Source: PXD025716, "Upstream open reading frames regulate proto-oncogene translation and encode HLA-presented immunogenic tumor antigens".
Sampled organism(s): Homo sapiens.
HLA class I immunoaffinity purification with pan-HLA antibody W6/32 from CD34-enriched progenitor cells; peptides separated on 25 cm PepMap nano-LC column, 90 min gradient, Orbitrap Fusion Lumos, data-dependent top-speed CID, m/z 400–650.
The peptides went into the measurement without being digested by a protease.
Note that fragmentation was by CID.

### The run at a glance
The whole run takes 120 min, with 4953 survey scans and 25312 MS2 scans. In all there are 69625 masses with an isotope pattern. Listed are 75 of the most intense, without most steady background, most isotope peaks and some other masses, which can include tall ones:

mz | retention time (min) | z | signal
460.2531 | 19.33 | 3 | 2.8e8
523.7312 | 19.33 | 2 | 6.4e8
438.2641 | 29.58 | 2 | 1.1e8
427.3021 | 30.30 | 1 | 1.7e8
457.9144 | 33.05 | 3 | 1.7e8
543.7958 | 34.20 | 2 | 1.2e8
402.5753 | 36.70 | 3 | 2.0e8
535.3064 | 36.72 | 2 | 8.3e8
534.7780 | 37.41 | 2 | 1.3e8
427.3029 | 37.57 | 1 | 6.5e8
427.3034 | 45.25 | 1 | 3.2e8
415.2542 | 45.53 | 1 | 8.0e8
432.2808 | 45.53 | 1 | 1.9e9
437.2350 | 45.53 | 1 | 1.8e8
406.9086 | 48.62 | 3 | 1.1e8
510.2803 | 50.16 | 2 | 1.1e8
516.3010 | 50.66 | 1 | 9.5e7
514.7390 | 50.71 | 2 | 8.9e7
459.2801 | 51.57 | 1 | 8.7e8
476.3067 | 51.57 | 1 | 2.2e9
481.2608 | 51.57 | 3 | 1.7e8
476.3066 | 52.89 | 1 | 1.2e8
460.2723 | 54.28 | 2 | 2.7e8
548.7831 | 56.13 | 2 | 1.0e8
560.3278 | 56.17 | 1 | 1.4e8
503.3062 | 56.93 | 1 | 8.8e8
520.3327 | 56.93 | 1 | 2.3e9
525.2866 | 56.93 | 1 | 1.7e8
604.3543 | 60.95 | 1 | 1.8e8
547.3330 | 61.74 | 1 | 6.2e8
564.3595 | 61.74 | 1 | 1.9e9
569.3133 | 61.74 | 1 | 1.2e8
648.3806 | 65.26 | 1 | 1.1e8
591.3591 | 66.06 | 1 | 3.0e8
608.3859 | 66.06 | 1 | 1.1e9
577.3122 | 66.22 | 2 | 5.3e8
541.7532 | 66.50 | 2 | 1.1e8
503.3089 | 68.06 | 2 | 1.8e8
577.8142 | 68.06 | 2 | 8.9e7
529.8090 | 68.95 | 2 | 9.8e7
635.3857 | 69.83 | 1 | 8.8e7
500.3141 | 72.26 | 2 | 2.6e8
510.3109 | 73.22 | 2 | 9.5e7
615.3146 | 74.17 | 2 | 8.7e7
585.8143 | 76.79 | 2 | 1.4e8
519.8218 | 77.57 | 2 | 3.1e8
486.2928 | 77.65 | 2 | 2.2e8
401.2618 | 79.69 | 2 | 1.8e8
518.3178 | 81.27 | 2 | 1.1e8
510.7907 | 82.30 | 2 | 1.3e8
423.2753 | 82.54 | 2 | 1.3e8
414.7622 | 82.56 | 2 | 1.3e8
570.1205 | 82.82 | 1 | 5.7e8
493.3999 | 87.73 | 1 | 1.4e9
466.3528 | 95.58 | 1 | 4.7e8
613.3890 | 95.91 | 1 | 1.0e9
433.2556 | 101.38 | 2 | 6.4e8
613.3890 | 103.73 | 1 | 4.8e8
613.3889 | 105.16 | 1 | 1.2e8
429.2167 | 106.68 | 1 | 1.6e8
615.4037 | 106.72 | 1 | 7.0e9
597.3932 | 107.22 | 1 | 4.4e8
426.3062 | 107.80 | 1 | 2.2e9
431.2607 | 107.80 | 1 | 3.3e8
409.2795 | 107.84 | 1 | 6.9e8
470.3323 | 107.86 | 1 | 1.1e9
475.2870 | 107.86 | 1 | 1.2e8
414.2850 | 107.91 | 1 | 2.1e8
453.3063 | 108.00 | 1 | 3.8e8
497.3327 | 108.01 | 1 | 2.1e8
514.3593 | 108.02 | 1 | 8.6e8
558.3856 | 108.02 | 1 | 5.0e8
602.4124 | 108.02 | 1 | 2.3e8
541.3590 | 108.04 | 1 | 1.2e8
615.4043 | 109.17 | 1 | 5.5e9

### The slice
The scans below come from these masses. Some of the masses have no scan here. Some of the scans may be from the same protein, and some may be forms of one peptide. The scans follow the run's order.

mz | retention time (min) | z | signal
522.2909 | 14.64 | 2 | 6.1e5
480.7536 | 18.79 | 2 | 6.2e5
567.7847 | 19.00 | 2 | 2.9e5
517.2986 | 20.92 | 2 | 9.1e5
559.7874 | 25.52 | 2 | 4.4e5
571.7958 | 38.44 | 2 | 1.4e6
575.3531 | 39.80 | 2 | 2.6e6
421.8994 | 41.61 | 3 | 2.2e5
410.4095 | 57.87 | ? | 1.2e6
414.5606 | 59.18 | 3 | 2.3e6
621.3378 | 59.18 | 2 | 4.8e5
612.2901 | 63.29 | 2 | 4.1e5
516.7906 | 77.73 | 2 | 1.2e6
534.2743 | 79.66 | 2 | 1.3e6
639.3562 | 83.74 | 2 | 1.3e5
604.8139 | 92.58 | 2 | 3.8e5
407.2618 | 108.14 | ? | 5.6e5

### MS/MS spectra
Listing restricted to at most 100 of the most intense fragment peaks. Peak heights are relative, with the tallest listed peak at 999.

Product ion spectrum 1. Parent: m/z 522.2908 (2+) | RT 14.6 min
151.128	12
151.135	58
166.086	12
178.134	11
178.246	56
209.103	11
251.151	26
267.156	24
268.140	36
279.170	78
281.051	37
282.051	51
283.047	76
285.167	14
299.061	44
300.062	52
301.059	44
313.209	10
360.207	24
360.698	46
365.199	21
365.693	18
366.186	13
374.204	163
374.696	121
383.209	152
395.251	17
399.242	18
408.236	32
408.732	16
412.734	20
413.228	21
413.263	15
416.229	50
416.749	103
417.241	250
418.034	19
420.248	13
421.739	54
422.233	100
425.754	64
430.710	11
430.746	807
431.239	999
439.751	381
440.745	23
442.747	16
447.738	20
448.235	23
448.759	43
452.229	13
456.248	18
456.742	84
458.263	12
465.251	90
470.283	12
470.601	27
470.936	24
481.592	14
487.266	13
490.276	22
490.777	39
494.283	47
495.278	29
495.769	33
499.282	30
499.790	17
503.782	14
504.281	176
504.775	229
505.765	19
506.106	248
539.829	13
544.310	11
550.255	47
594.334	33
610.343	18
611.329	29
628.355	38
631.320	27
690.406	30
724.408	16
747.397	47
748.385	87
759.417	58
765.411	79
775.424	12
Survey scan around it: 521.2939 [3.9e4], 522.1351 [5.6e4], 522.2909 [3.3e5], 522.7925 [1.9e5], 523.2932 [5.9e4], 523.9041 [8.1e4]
Possible identities: {"QRKGSAHLF": 0.99}
Protein: Zinc finger MYM-type protein 2 (ZMYM2, Q9UBW7) (or a close relative)
What each peak is:
m/z 431.239: b8-17^2+
m/z 430.746: b8-18^2+
m/z 439.751: b8^2+
m/z 374.204: b7-18^2+
m/z 383.209: b7^2+
m/z 374.696: b7-17^2+
m/z 748.385: b7-17
m/z 765.411: b7
m/z 279.170: y2
m/z 759.417: y7
m/z 416.229: y3
m/z 747.397: b7-18
m/z 628.355: b6
m/z 268.140: b2-17
m/z 611.329: b6-17
m/z 631.320: y6
m/z 251.151: int. HL
m/z 267.156: b2-18
m/z 610.343: b6-18
m/z 395.251: b3-18
m/z 413.263: b3
m/z 285.167: b2
m/z 487.266: y4
m/z 458.263: y8^2+
m/z 470.283: b4
m/z 166.086: y1
m/z 209.103: int. AH

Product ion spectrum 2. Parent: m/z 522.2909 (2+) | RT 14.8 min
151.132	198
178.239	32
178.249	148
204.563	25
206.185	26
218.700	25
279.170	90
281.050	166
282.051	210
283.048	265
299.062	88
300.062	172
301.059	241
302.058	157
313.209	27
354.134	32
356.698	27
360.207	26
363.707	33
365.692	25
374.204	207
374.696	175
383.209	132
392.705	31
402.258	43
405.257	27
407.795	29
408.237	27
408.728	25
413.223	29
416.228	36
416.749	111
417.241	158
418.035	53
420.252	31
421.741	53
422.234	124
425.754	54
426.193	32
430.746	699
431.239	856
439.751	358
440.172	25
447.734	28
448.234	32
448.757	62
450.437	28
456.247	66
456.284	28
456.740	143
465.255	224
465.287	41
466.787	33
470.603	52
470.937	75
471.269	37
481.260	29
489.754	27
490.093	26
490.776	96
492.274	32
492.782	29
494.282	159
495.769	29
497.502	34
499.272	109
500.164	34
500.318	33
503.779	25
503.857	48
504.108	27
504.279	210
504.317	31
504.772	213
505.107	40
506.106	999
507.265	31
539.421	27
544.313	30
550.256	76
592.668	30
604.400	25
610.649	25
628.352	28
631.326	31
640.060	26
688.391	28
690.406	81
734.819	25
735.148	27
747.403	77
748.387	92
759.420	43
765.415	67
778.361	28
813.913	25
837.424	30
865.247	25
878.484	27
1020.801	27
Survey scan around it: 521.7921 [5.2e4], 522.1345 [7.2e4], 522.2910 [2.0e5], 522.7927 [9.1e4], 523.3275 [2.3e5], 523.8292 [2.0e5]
Same precursor as scan 1 and at about the same time. Shared peaks include that scan's b6, b7, b7^2+, b8^2+, y2, y3, y6 and y7.
Possible identities: {"QRKGSAHLF": 0.98}
Protein: Zinc finger MYM-type protein 2 (ZMYM2, Q9UBW7) (or a close relative)
What each peak is:
m/z 431.239: b8-17^2+
m/z 430.746: b8-18^2+
m/z 439.751: b8^2+
m/z 374.204: b7-18^2+
m/z 374.696: b7-17^2+
m/z 383.209: b7^2+
m/z 748.387: b7-17
m/z 279.170: y2
m/z 747.403: b7-18
m/z 765.415: b7
m/z 759.420: y7
m/z 416.228: y3
m/z 631.326: y6
m/z 628.352: b6
m/z 878.484: b8

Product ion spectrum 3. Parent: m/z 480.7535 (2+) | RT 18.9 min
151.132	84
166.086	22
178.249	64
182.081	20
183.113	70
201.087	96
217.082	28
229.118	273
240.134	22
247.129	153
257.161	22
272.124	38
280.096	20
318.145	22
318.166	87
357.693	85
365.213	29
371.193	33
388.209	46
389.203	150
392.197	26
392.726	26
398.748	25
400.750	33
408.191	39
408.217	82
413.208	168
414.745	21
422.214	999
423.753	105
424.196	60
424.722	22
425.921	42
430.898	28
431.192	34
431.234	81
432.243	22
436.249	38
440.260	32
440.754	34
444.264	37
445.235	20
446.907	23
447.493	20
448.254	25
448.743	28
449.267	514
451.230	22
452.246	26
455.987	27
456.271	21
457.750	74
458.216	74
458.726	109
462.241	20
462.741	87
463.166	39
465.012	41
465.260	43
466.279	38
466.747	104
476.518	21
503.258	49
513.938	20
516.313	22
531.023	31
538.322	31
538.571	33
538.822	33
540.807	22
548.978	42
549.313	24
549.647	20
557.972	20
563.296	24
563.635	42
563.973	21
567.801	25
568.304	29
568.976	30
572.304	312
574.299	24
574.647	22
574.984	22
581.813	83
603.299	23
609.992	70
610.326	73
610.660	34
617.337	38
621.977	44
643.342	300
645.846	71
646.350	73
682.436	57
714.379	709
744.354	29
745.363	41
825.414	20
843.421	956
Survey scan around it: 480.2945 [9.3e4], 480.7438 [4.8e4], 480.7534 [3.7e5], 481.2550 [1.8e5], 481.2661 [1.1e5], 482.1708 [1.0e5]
Possible identities: {"KQTDVAAEV": 0.99}
Protein: Zinc finger protein 217 (ZNF217, O75362)
What each peak is:
m/z 422.214: b8^2+
m/z 843.421: b8
m/z 714.379: b7
m/z 572.304: b5
m/z 643.342: b6
m/z 229.118: y2-18
m/z 413.208: b8-18^2+
m/z 247.129: y2
m/z 389.203: y4
m/z 201.087: int. AE
m/z 318.166: y3
m/z 357.693: b7^2+
m/z 272.124: int. AAE
m/z 371.193: y4-18
m/z 217.082: int. TD
m/z 603.299: y6
m/z 257.161: b2
m/z 240.134: b2-17
m/z 825.414: b8-18

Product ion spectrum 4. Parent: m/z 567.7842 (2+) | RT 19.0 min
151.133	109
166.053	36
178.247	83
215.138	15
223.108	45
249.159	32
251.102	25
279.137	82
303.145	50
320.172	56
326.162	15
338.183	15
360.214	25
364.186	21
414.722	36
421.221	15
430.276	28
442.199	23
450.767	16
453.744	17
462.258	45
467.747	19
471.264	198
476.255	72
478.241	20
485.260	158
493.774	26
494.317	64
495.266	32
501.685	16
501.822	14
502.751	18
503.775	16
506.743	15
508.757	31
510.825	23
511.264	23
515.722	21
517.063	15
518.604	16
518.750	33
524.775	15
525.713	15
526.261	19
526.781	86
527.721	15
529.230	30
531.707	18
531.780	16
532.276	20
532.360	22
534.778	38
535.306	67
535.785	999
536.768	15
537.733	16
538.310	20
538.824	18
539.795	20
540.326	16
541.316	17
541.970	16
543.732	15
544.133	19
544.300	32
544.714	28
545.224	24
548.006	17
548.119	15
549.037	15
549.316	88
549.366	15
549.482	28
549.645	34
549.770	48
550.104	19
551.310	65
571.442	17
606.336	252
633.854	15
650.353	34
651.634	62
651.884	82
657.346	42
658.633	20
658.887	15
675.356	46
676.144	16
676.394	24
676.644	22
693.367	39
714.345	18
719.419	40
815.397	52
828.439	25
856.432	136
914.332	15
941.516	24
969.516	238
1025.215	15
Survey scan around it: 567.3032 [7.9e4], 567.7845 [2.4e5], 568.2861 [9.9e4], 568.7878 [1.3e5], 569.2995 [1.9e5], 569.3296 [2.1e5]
Possible identities: {"YRTGKSYLM[Oxidation]": 0.99}
Protein: Guanylate-binding protein 4 (GBP4, Q96PP9) (or a close relative)
What each peak is:
m/z 535.785: precursor-64^2+
m/z 606.336: b5
m/z 969.516: b8
m/z 485.260: b8^2+
m/z 856.432: b7
m/z 279.137: y2
m/z 476.255: b8-18^2+
m/z 320.172: b2
m/z 815.397: y7
m/z 303.145: b2-17
m/z 675.356: b6-18
m/z 693.367: b6
m/z 166.053: y1
m/z 650.353: y6-64
m/z 529.230: y4
m/z 828.439: a7
m/z 941.516: a8
m/z 442.199: y3
m/z 364.186: int. SYL
m/z 478.241: b4
m/z 714.345: y6
m/z 215.138: y2-64
m/z 421.221: b3
m/z 338.183: b6-18^2+

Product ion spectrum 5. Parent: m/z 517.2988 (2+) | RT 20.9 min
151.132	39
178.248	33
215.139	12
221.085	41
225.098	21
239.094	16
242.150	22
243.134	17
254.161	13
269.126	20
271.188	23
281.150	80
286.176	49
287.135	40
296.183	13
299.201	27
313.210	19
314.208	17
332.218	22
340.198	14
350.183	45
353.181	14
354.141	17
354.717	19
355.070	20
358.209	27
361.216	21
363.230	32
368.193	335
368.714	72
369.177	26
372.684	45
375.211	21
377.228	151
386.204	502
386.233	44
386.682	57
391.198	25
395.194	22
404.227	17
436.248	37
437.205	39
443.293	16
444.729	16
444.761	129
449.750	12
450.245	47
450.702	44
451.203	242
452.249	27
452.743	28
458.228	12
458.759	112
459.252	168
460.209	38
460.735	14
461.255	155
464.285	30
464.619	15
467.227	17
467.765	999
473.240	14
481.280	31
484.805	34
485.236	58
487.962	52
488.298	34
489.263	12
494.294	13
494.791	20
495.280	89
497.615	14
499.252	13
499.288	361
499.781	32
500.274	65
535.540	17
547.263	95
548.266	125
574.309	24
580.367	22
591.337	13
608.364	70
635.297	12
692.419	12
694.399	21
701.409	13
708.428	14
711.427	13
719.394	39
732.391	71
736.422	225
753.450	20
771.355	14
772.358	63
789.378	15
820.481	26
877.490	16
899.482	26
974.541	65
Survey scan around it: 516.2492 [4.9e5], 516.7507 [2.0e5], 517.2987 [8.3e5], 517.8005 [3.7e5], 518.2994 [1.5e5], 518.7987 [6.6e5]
Possible identities: {"RRAQLQYV": 0.95}
Protein: GEM-interacting protein (GMIP, Q9P107)
What each peak is:
m/z 736.422: b6-17
m/z 377.228: b6^2+
m/z 458.759: b7^2+
m/z 495.280: b4-17
m/z 281.150: y2
m/z 368.714: b6-17^2+
m/z 608.364: b5-17
m/z 450.245: b7-17^2+
m/z 899.482: b7-17
m/z 391.198: y3-18
m/z 753.450: b6
m/z 313.210: b2
m/z 877.490: y7
m/z 494.294: b4-18
m/z 296.183: b2-17
m/z 449.750: b7-18^2+

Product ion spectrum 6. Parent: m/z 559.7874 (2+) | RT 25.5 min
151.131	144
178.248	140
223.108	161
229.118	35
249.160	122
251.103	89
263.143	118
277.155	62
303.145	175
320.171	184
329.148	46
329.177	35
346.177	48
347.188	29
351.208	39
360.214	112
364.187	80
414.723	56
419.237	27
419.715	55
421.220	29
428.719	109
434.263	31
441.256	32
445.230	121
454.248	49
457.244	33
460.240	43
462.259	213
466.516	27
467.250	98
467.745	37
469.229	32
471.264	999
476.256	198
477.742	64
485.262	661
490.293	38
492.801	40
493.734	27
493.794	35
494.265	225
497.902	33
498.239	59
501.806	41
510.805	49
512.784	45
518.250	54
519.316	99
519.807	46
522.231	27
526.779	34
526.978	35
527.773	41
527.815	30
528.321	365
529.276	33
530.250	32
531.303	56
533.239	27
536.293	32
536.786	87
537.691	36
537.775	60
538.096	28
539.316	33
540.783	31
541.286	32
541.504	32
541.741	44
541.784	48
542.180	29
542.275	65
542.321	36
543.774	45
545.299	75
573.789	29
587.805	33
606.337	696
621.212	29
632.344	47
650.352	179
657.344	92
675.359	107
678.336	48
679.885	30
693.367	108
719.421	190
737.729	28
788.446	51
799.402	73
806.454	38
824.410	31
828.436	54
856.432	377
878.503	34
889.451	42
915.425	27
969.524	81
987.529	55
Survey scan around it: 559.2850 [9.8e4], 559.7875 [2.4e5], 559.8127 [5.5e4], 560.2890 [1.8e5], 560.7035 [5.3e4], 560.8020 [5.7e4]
Compared with scan 4, the neutral mass is about 15.99 Da lighter. Shared peaks include that scan's b2, b3, b5, b6, b7, b8 and b8^2+. Moved by the same mass: that scan's y2 to 263.143, y7 to 799.402.
Possible identities: {"YRTGKSYLM": 0.99}
Protein: Guanylate-binding protein 4 (GBP4, Q96PP9) (or a close relative)
What each peak is:
m/z 606.337: b5
m/z 485.262: b8^2+
m/z 856.432: b7
m/z 476.256: b8-18^2+
m/z 320.171: b2
m/z 303.145: b2-17
m/z 263.143: y2
m/z 428.719: b7^2+
m/z 693.367: b6
m/z 675.359: b6-18
m/z 969.524: b8
m/z 364.187: int. SYL
m/z 799.402: y7
m/z 419.715: b7-18^2+
m/z 828.436: a7
m/z 346.177: int. SYL-18
m/z 347.188: b6^2+
m/z 421.220: b3

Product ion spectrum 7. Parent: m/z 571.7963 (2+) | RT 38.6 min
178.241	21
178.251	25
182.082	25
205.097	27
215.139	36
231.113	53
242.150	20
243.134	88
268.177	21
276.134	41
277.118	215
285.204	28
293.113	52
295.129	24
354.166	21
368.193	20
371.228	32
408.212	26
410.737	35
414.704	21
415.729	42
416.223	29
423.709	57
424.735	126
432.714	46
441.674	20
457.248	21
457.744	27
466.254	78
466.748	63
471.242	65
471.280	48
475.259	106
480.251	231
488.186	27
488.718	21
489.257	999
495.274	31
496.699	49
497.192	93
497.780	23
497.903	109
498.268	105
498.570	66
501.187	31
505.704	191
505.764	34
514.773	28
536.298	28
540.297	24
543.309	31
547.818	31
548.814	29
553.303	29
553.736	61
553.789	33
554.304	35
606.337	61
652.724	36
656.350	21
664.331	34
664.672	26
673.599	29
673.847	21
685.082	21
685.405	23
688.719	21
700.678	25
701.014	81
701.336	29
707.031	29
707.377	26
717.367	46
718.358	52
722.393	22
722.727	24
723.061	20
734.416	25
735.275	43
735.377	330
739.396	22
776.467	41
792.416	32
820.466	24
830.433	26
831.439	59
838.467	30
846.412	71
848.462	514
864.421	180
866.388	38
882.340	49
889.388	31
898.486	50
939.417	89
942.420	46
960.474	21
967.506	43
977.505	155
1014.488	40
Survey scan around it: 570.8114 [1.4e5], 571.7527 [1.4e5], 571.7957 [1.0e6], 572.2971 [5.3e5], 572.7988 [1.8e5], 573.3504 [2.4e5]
Possible identities: {"KRASYELEF": 0.99}
Protein: GEM-interacting protein (GMIP, Q9P107)
What each peak is:
m/z 489.257: b8^2+
m/z 848.462: b7
m/z 735.377: b6
m/z 480.251: b8-18^2+
m/z 277.118: y2-18
m/z 977.505: b8
m/z 424.735: b7^2+
m/z 243.134: int. EL
m/z 606.337: b5
m/z 831.439: b7-17
m/z 718.358: b6-17
m/z 293.113: int. YE
m/z 717.367: b6-18
m/z 415.729: b7-18^2+
m/z 1014.488: y8
m/z 215.139: int. EL-28
m/z 416.223: b7-17^2+
m/z 285.204: b2
m/z 408.212: y3
m/z 820.466: a7
m/z 295.129: y2
m/z 960.474: b8-17
m/z 268.177: b2-17
m/z 368.193: b6^2+

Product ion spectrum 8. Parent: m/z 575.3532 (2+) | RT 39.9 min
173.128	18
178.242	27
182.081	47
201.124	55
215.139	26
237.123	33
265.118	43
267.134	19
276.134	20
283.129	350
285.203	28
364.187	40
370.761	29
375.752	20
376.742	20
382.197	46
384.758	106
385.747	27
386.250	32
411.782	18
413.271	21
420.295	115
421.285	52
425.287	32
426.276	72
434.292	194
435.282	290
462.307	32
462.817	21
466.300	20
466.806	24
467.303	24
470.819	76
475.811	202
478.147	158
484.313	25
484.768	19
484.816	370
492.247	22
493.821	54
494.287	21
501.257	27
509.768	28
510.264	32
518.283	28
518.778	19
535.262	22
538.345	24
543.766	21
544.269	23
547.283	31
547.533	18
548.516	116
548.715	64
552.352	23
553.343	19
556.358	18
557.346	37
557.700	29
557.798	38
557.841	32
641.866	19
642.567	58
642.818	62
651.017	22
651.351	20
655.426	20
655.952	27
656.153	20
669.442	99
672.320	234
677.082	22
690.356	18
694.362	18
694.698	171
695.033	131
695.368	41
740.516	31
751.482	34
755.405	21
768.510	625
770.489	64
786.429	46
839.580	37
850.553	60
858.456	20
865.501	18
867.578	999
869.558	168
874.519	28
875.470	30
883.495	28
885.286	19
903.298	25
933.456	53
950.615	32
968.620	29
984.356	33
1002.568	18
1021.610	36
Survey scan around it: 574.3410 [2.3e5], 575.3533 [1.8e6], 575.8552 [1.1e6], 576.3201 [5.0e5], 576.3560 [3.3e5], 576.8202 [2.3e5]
Possible identities: {"KRLGTLVVTY": 0.99}
Protein: Guanylate-binding protein 4 (GBP4, Q96PP9)
What each peak is:
m/z 867.578: b8
m/z 768.510: b7
m/z 484.816: b9^2+
m/z 283.129: y2
m/z 475.811: b9-18^2+
m/z 434.292: b8^2+
m/z 384.758: b7^2+
m/z 669.442: b6
m/z 850.553: b8-17
m/z 201.124: int. VT
m/z 182.081: y1
m/z 382.197: y3
m/z 265.118: y2-18
m/z 364.187: y3-18
m/z 839.580: a8
m/z 1021.610: y9
m/z 751.482: b7-17
m/z 425.287: b8-18^2+
m/z 950.615: b9-18
m/z 740.516: a7
m/z 968.620: b9
m/z 285.203: b2
m/z 215.139: int. TL
m/z 538.345: b5-18
m/z 375.752: b7-18^2+
m/z 556.358: b5
m/z 173.128: int. VT-28
m/z 865.501: y8

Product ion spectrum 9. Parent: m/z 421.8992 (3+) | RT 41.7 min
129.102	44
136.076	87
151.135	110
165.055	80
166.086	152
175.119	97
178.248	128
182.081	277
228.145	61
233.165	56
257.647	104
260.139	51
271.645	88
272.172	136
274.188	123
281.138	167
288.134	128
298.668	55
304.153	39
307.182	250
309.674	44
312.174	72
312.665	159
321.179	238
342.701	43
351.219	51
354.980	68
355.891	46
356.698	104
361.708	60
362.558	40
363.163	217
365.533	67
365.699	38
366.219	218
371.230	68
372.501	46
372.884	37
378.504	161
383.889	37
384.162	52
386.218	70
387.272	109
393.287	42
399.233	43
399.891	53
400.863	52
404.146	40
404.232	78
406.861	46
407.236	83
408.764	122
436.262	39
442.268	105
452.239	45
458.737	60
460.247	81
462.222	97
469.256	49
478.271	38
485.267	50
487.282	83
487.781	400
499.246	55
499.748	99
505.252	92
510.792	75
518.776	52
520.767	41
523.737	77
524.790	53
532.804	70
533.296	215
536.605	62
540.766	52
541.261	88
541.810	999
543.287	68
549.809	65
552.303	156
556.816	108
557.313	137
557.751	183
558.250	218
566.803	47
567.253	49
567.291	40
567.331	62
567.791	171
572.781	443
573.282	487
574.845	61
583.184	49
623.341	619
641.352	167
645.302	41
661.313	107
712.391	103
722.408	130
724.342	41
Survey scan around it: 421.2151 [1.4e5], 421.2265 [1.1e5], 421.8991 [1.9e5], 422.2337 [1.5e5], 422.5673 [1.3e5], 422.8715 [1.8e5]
Possible identities: {"ARWQVAKELY": 0.99}
Protein: Protein ECT2 (ECT2, Q9H8V3)
What each peak is:
m/z 541.810: b9^2+
m/z 623.341: y5
m/z 182.081: y1
m/z 321.179: b5^2+
m/z 533.296: b9-17^2+
m/z 641.352: b5
m/z 312.665: b5-17^2+
m/z 552.303: y4
m/z 722.408: y6
m/z 442.268: int. AKEL
m/z 356.698: b6^2+
m/z 712.391: b6
m/z 271.645: b4^2+
m/z 136.076: immonium Y
m/z 312.174: y5^2+
m/z 532.804: b9-18^2+
m/z 371.230: int. KEL
m/z 228.145: b2
m/z 361.708: y6^2+
m/z 518.776: y8^2+
m/z 485.267: b8^2+

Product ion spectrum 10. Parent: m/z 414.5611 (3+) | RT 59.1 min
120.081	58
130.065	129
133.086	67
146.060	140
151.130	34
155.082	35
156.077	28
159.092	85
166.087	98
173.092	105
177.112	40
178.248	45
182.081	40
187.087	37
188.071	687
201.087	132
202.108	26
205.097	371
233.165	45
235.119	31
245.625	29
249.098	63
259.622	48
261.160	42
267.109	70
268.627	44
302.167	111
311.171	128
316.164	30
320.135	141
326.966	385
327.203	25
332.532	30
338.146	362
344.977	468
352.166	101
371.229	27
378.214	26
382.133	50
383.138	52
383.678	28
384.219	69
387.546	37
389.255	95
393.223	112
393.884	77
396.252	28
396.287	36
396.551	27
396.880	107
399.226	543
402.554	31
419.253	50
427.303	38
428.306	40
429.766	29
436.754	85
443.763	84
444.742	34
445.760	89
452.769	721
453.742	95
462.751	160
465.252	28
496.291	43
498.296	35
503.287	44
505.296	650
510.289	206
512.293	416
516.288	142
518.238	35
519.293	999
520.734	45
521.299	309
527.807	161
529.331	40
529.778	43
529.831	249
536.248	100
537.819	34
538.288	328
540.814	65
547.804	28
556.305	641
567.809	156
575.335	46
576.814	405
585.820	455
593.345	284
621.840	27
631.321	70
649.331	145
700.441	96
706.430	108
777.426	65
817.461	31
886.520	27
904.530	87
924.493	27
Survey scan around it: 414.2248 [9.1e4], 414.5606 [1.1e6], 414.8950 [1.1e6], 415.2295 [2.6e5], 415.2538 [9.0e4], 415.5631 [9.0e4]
Possible identities: {"AEHPTIKIFW": 0.99}
Protein: Probable E3 ubiquitin-protein ligase HERC4 (HERC4, Q5GLZ8)
What each peak is:
m/z 519.293: b9^2+
m/z 452.769: y7^2+
m/z 585.820: y9^2+
m/z 512.293: y8-18^2+
m/z 576.814: y9-18^2+
m/z 205.097: y1
m/z 338.146: b3
m/z 521.299: y8^2+
m/z 593.345: y4
m/z 510.289: b9-18^2+
m/z 649.331: b6
m/z 320.135: b3-18
m/z 201.087: b2
m/z 706.430: y5
m/z 173.092: a2
m/z 352.166: y2
m/z 536.248: b5
m/z 700.441: int. PTIKIF
m/z 389.255: int. KIF
m/z 445.760: b8^2+
m/z 904.530: y7
m/z 159.092: immonium W
m/z 436.754: b8-18^2+
m/z 443.763: y7-18^2+
m/z 631.321: b6-18
m/z 267.109: int. EH
m/z 777.426: b7
m/z 249.098: int. EH-18
m/z 120.081: immonium F
m/z 259.622: b5-18^2+
m/z 575.335: y4-18
m/z 233.165: int. IF-28
m/z 268.627: b5^2+
m/z 261.160: int. IF
m/z 187.087: y1-18
m/z 518.238: b5-18
m/z 235.119: int. HP
m/z 316.164: b6-18^2+
m/z 465.252: y3
m/z 886.520: y7-18

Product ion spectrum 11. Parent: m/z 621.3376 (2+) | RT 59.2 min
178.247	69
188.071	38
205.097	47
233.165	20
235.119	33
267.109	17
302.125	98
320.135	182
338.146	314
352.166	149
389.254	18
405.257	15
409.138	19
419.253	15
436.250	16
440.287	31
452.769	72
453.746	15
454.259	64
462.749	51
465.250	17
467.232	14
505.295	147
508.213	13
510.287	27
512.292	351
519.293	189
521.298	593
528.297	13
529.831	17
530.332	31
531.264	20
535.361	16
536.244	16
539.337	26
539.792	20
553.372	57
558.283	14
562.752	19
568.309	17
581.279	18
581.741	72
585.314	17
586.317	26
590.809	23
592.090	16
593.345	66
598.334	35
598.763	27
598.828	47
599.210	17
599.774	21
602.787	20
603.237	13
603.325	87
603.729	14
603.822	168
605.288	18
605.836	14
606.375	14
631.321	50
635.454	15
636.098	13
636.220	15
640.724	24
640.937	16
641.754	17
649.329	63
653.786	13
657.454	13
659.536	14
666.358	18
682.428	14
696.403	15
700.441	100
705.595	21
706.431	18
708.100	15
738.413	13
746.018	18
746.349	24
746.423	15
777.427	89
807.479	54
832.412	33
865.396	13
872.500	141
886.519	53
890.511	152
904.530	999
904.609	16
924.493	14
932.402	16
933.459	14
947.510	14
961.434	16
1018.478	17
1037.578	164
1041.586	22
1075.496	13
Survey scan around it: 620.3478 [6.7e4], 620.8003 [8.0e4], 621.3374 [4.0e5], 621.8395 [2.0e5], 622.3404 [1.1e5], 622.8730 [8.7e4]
The same neutral mass as scan 10, in a different charge state and at about the same time. The peaks in common include scan 10's y1, y2, y3, y4, y5, y7, y7^2+ and y8^2+.
Possible identities: {"AEHPTIKIFW": 0.99}
Protein: Probable E3 ubiquitin-protein ligase HERC4 (HERC4, Q5GLZ8)
What each peak is:
m/z 904.530: y7
m/z 521.298: y8^2+
m/z 512.292: y8-18^2+
m/z 338.146: b3
m/z 519.293: b9^2+
m/z 320.135: b3-18
m/z 1037.578: b9
m/z 890.511: b8
m/z 352.166: y2
m/z 872.500: b8-18
m/z 700.441: int. PTIKIF
m/z 777.427: b7
m/z 452.769: y7^2+
m/z 593.345: y4
m/z 649.329: b6
m/z 553.372: int. PTIKI
m/z 807.479: y6
m/z 886.519: y7-18
m/z 631.321: b6-18
m/z 205.097: y1
m/z 235.119: int. HP
m/z 440.287: int. PTIK
m/z 510.287: b9-18^2+
m/z 1041.586: y8
m/z 706.431: y5
m/z 389.254: int. KIF
m/z 465.250: y3
m/z 267.109: int. EH
m/z 536.244: b5

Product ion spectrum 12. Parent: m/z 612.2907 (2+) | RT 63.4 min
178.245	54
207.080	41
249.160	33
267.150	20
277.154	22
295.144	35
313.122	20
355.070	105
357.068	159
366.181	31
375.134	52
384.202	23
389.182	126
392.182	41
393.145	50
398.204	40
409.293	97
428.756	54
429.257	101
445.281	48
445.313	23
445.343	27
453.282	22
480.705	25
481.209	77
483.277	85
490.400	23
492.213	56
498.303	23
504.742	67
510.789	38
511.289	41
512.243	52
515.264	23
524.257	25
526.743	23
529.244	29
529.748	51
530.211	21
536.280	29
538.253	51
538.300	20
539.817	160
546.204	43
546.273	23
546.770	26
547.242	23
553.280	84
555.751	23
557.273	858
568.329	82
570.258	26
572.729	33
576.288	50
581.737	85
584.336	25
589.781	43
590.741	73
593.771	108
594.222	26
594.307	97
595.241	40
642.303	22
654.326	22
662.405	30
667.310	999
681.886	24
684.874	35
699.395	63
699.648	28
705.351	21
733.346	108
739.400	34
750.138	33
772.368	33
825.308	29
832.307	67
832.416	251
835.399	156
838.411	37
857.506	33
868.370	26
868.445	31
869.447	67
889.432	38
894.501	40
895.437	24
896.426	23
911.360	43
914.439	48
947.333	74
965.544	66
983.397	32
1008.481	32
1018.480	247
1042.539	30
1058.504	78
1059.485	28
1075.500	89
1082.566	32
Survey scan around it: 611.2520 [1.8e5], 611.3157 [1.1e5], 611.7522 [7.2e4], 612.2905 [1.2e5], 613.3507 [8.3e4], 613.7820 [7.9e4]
Possible identities: {"PYQPAPPSGYF": 0.99}
Protein: Polyadenylate-binding protein 1 (PABPC1, P11940)
What each peak is:
m/z 667.310: y6
m/z 557.273: b5
m/z 835.399: y8
m/z 389.182: b3
m/z 1058.504: b10
m/z 838.411: b8
m/z 570.258: y5
m/z 895.437: b9
m/z 654.326: b6

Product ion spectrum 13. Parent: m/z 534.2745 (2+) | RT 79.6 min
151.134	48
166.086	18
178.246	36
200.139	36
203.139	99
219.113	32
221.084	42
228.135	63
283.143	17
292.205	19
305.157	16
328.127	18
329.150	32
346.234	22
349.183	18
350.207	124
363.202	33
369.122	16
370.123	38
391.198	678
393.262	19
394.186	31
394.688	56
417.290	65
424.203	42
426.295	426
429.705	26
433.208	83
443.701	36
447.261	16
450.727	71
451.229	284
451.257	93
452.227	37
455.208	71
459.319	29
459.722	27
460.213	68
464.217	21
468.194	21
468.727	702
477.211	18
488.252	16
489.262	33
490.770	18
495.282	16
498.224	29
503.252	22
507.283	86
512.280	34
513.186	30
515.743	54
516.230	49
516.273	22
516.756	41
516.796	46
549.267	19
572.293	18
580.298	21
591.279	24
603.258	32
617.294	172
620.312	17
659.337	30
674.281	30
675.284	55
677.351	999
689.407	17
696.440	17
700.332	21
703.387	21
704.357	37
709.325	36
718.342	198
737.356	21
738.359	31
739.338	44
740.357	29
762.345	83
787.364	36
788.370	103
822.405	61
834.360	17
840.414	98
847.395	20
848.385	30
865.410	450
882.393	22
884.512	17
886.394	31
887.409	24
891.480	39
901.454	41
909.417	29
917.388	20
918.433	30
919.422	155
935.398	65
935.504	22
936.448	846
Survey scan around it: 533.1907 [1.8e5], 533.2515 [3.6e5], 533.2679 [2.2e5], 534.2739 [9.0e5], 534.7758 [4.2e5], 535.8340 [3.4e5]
Possible identities: {"NLYPETFAL": 0.99}
Protein: Cyclin-I (CCNI, Q14094)
What each peak is:
m/z 677.351: y6
m/z 936.448: b8
m/z 391.198: b3
m/z 865.410: b7
m/z 718.342: b6
m/z 617.294: b5
m/z 919.422: b8-17
m/z 350.207: y3
m/z 203.139: y2
m/z 840.414: y7
m/z 451.257: y4
m/z 228.135: b2
m/z 822.405: y7-18
m/z 200.139: a2
m/z 363.202: a3
m/z 219.113: int. FA
m/z 659.337: y6-18
m/z 848.385: b7-17
m/z 918.433: b8-18
m/z 503.252: int. LYPE
m/z 580.298: y5
m/z 700.332: b6-18
m/z 847.395: b7-18
m/z 488.252: b4

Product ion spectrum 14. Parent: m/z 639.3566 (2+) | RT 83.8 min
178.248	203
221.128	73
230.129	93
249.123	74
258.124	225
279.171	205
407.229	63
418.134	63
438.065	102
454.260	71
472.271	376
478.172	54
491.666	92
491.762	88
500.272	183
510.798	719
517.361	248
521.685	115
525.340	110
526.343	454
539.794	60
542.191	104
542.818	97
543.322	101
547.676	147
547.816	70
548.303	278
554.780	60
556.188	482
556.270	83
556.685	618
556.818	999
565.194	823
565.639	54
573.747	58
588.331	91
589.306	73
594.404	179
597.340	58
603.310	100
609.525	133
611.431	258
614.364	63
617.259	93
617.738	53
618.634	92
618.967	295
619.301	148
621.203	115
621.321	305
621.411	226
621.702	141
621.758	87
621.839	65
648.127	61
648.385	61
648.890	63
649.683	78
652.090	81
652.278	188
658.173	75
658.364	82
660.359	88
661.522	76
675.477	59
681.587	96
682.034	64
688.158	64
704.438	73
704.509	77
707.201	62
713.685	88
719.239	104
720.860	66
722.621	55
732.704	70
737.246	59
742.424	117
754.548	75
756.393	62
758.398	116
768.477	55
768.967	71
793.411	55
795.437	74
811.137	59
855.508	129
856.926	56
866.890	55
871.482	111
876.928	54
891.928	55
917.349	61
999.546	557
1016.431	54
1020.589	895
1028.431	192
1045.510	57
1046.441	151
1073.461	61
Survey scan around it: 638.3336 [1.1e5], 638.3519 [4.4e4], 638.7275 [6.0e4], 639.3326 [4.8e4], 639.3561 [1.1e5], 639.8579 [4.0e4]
Possible identities: {"WAPKFQLQLF": 0.99}
Protein: TBC1 domain family member 20 (TBC1D20, Q96BZ9)
What each peak is:
m/z 556.818: b9^2+
m/z 1020.589: y8
m/z 510.798: y8^2+
m/z 999.546: b8
m/z 548.303: b9-17^2+
m/z 258.124: b2
m/z 279.171: y2
m/z 500.272: b8^2+
m/z 742.424: int. PKFQLQ
m/z 758.398: b6
m/z 871.482: b7
m/z 230.129: a2
m/z 491.762: b8-17^2+
m/z 795.437: y6
m/z 547.816: b9-18^2+
m/z 407.229: y3
m/z 614.364: int. PKFQL

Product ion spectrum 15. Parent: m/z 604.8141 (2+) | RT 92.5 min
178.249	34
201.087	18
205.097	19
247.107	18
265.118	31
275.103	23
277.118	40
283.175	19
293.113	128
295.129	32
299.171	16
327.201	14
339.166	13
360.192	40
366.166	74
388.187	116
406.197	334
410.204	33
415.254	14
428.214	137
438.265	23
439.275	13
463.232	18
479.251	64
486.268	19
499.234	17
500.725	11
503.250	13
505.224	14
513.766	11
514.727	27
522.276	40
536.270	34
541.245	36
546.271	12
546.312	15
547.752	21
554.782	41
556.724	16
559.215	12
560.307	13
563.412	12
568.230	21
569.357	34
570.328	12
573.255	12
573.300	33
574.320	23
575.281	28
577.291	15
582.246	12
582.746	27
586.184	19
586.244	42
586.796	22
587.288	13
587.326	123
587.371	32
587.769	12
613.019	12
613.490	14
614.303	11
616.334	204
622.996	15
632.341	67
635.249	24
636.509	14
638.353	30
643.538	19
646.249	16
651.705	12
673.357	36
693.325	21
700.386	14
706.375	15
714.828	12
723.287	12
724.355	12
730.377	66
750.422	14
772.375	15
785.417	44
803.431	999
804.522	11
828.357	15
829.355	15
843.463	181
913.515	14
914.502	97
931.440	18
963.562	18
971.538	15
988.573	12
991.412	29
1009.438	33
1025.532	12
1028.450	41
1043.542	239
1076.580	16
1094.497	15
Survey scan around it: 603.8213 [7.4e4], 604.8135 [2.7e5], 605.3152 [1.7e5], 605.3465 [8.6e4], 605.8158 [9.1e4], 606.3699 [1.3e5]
Possible identities: {"EYLPIGGLAEF": 0.99}
Protein: Aspartate aminotransferase, mitochondrial (GOT2, P00505)
What each peak is:
m/z 803.431: y8
m/z 406.197: b3
m/z 1043.542: b10
m/z 616.334: b5
m/z 843.463: b8
m/z 293.113: b2
m/z 388.187: b3-18
m/z 914.502: b9
m/z 366.166: y3
m/z 730.377: b7
m/z 479.251: y4
m/z 785.417: y8-18
m/z 277.118: y2-18
m/z 673.357: b6
m/z 536.270: y5
m/z 295.129: y2
m/z 265.118: a2
m/z 575.281: y6-18
m/z 275.103: b2-18
m/z 201.087: int. AE
m/z 299.171: int. GGLA
m/z 706.375: y7
m/z 503.250: b4
m/z 1025.532: b10-18

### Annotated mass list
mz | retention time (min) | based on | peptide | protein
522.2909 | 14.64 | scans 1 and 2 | QRKGSAHLF | ZMYM2 (or a close relative)
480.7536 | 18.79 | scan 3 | KQTDVAAEV | ZNF217
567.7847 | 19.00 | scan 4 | YRTGKSYLM[Oxidation] | GBP4 (or a close relative)
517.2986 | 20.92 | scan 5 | RRAQLQYV | GMIP
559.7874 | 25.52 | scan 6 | YRTGKSYLM | GBP4 (or a close relative)
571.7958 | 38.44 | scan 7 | KRASYELEF | GMIP
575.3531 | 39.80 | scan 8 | KRLGTLVVTY | GBP4
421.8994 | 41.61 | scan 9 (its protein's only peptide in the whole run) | ARWQVAKELY | ECT2 (rests on one peptide)
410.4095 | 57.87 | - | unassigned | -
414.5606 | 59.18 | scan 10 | AEHPTIKIFW | HERC4
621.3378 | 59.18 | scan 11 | AEHPTIKIFW | HERC4
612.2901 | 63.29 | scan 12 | PYQPAPPSGYF | PABPC1
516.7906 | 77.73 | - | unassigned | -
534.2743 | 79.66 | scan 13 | NLYPETFAL | CCNI
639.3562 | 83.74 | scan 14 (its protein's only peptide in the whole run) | WAPKFQLQLF | TBC1D20 (rests on one peptide)
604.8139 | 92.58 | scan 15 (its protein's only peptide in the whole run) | EYLPIGGLAEF | GOT2 (rests on one peptide)
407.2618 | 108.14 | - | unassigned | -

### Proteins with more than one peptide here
- Scans 4, 6 and 8: 2 peptides of Guanylate-binding protein 4 (GBP4, Q96PP9). These scans cover residues 62-70 and 305-314 of its 640 residues. 1 of the peptides could also come from a close relative.
- Scans 5 and 7: 2 peptides of GEM-interacting protein (GMIP, Q9P107). These scans cover residues 117-125 and 214-221 of its 970 residues.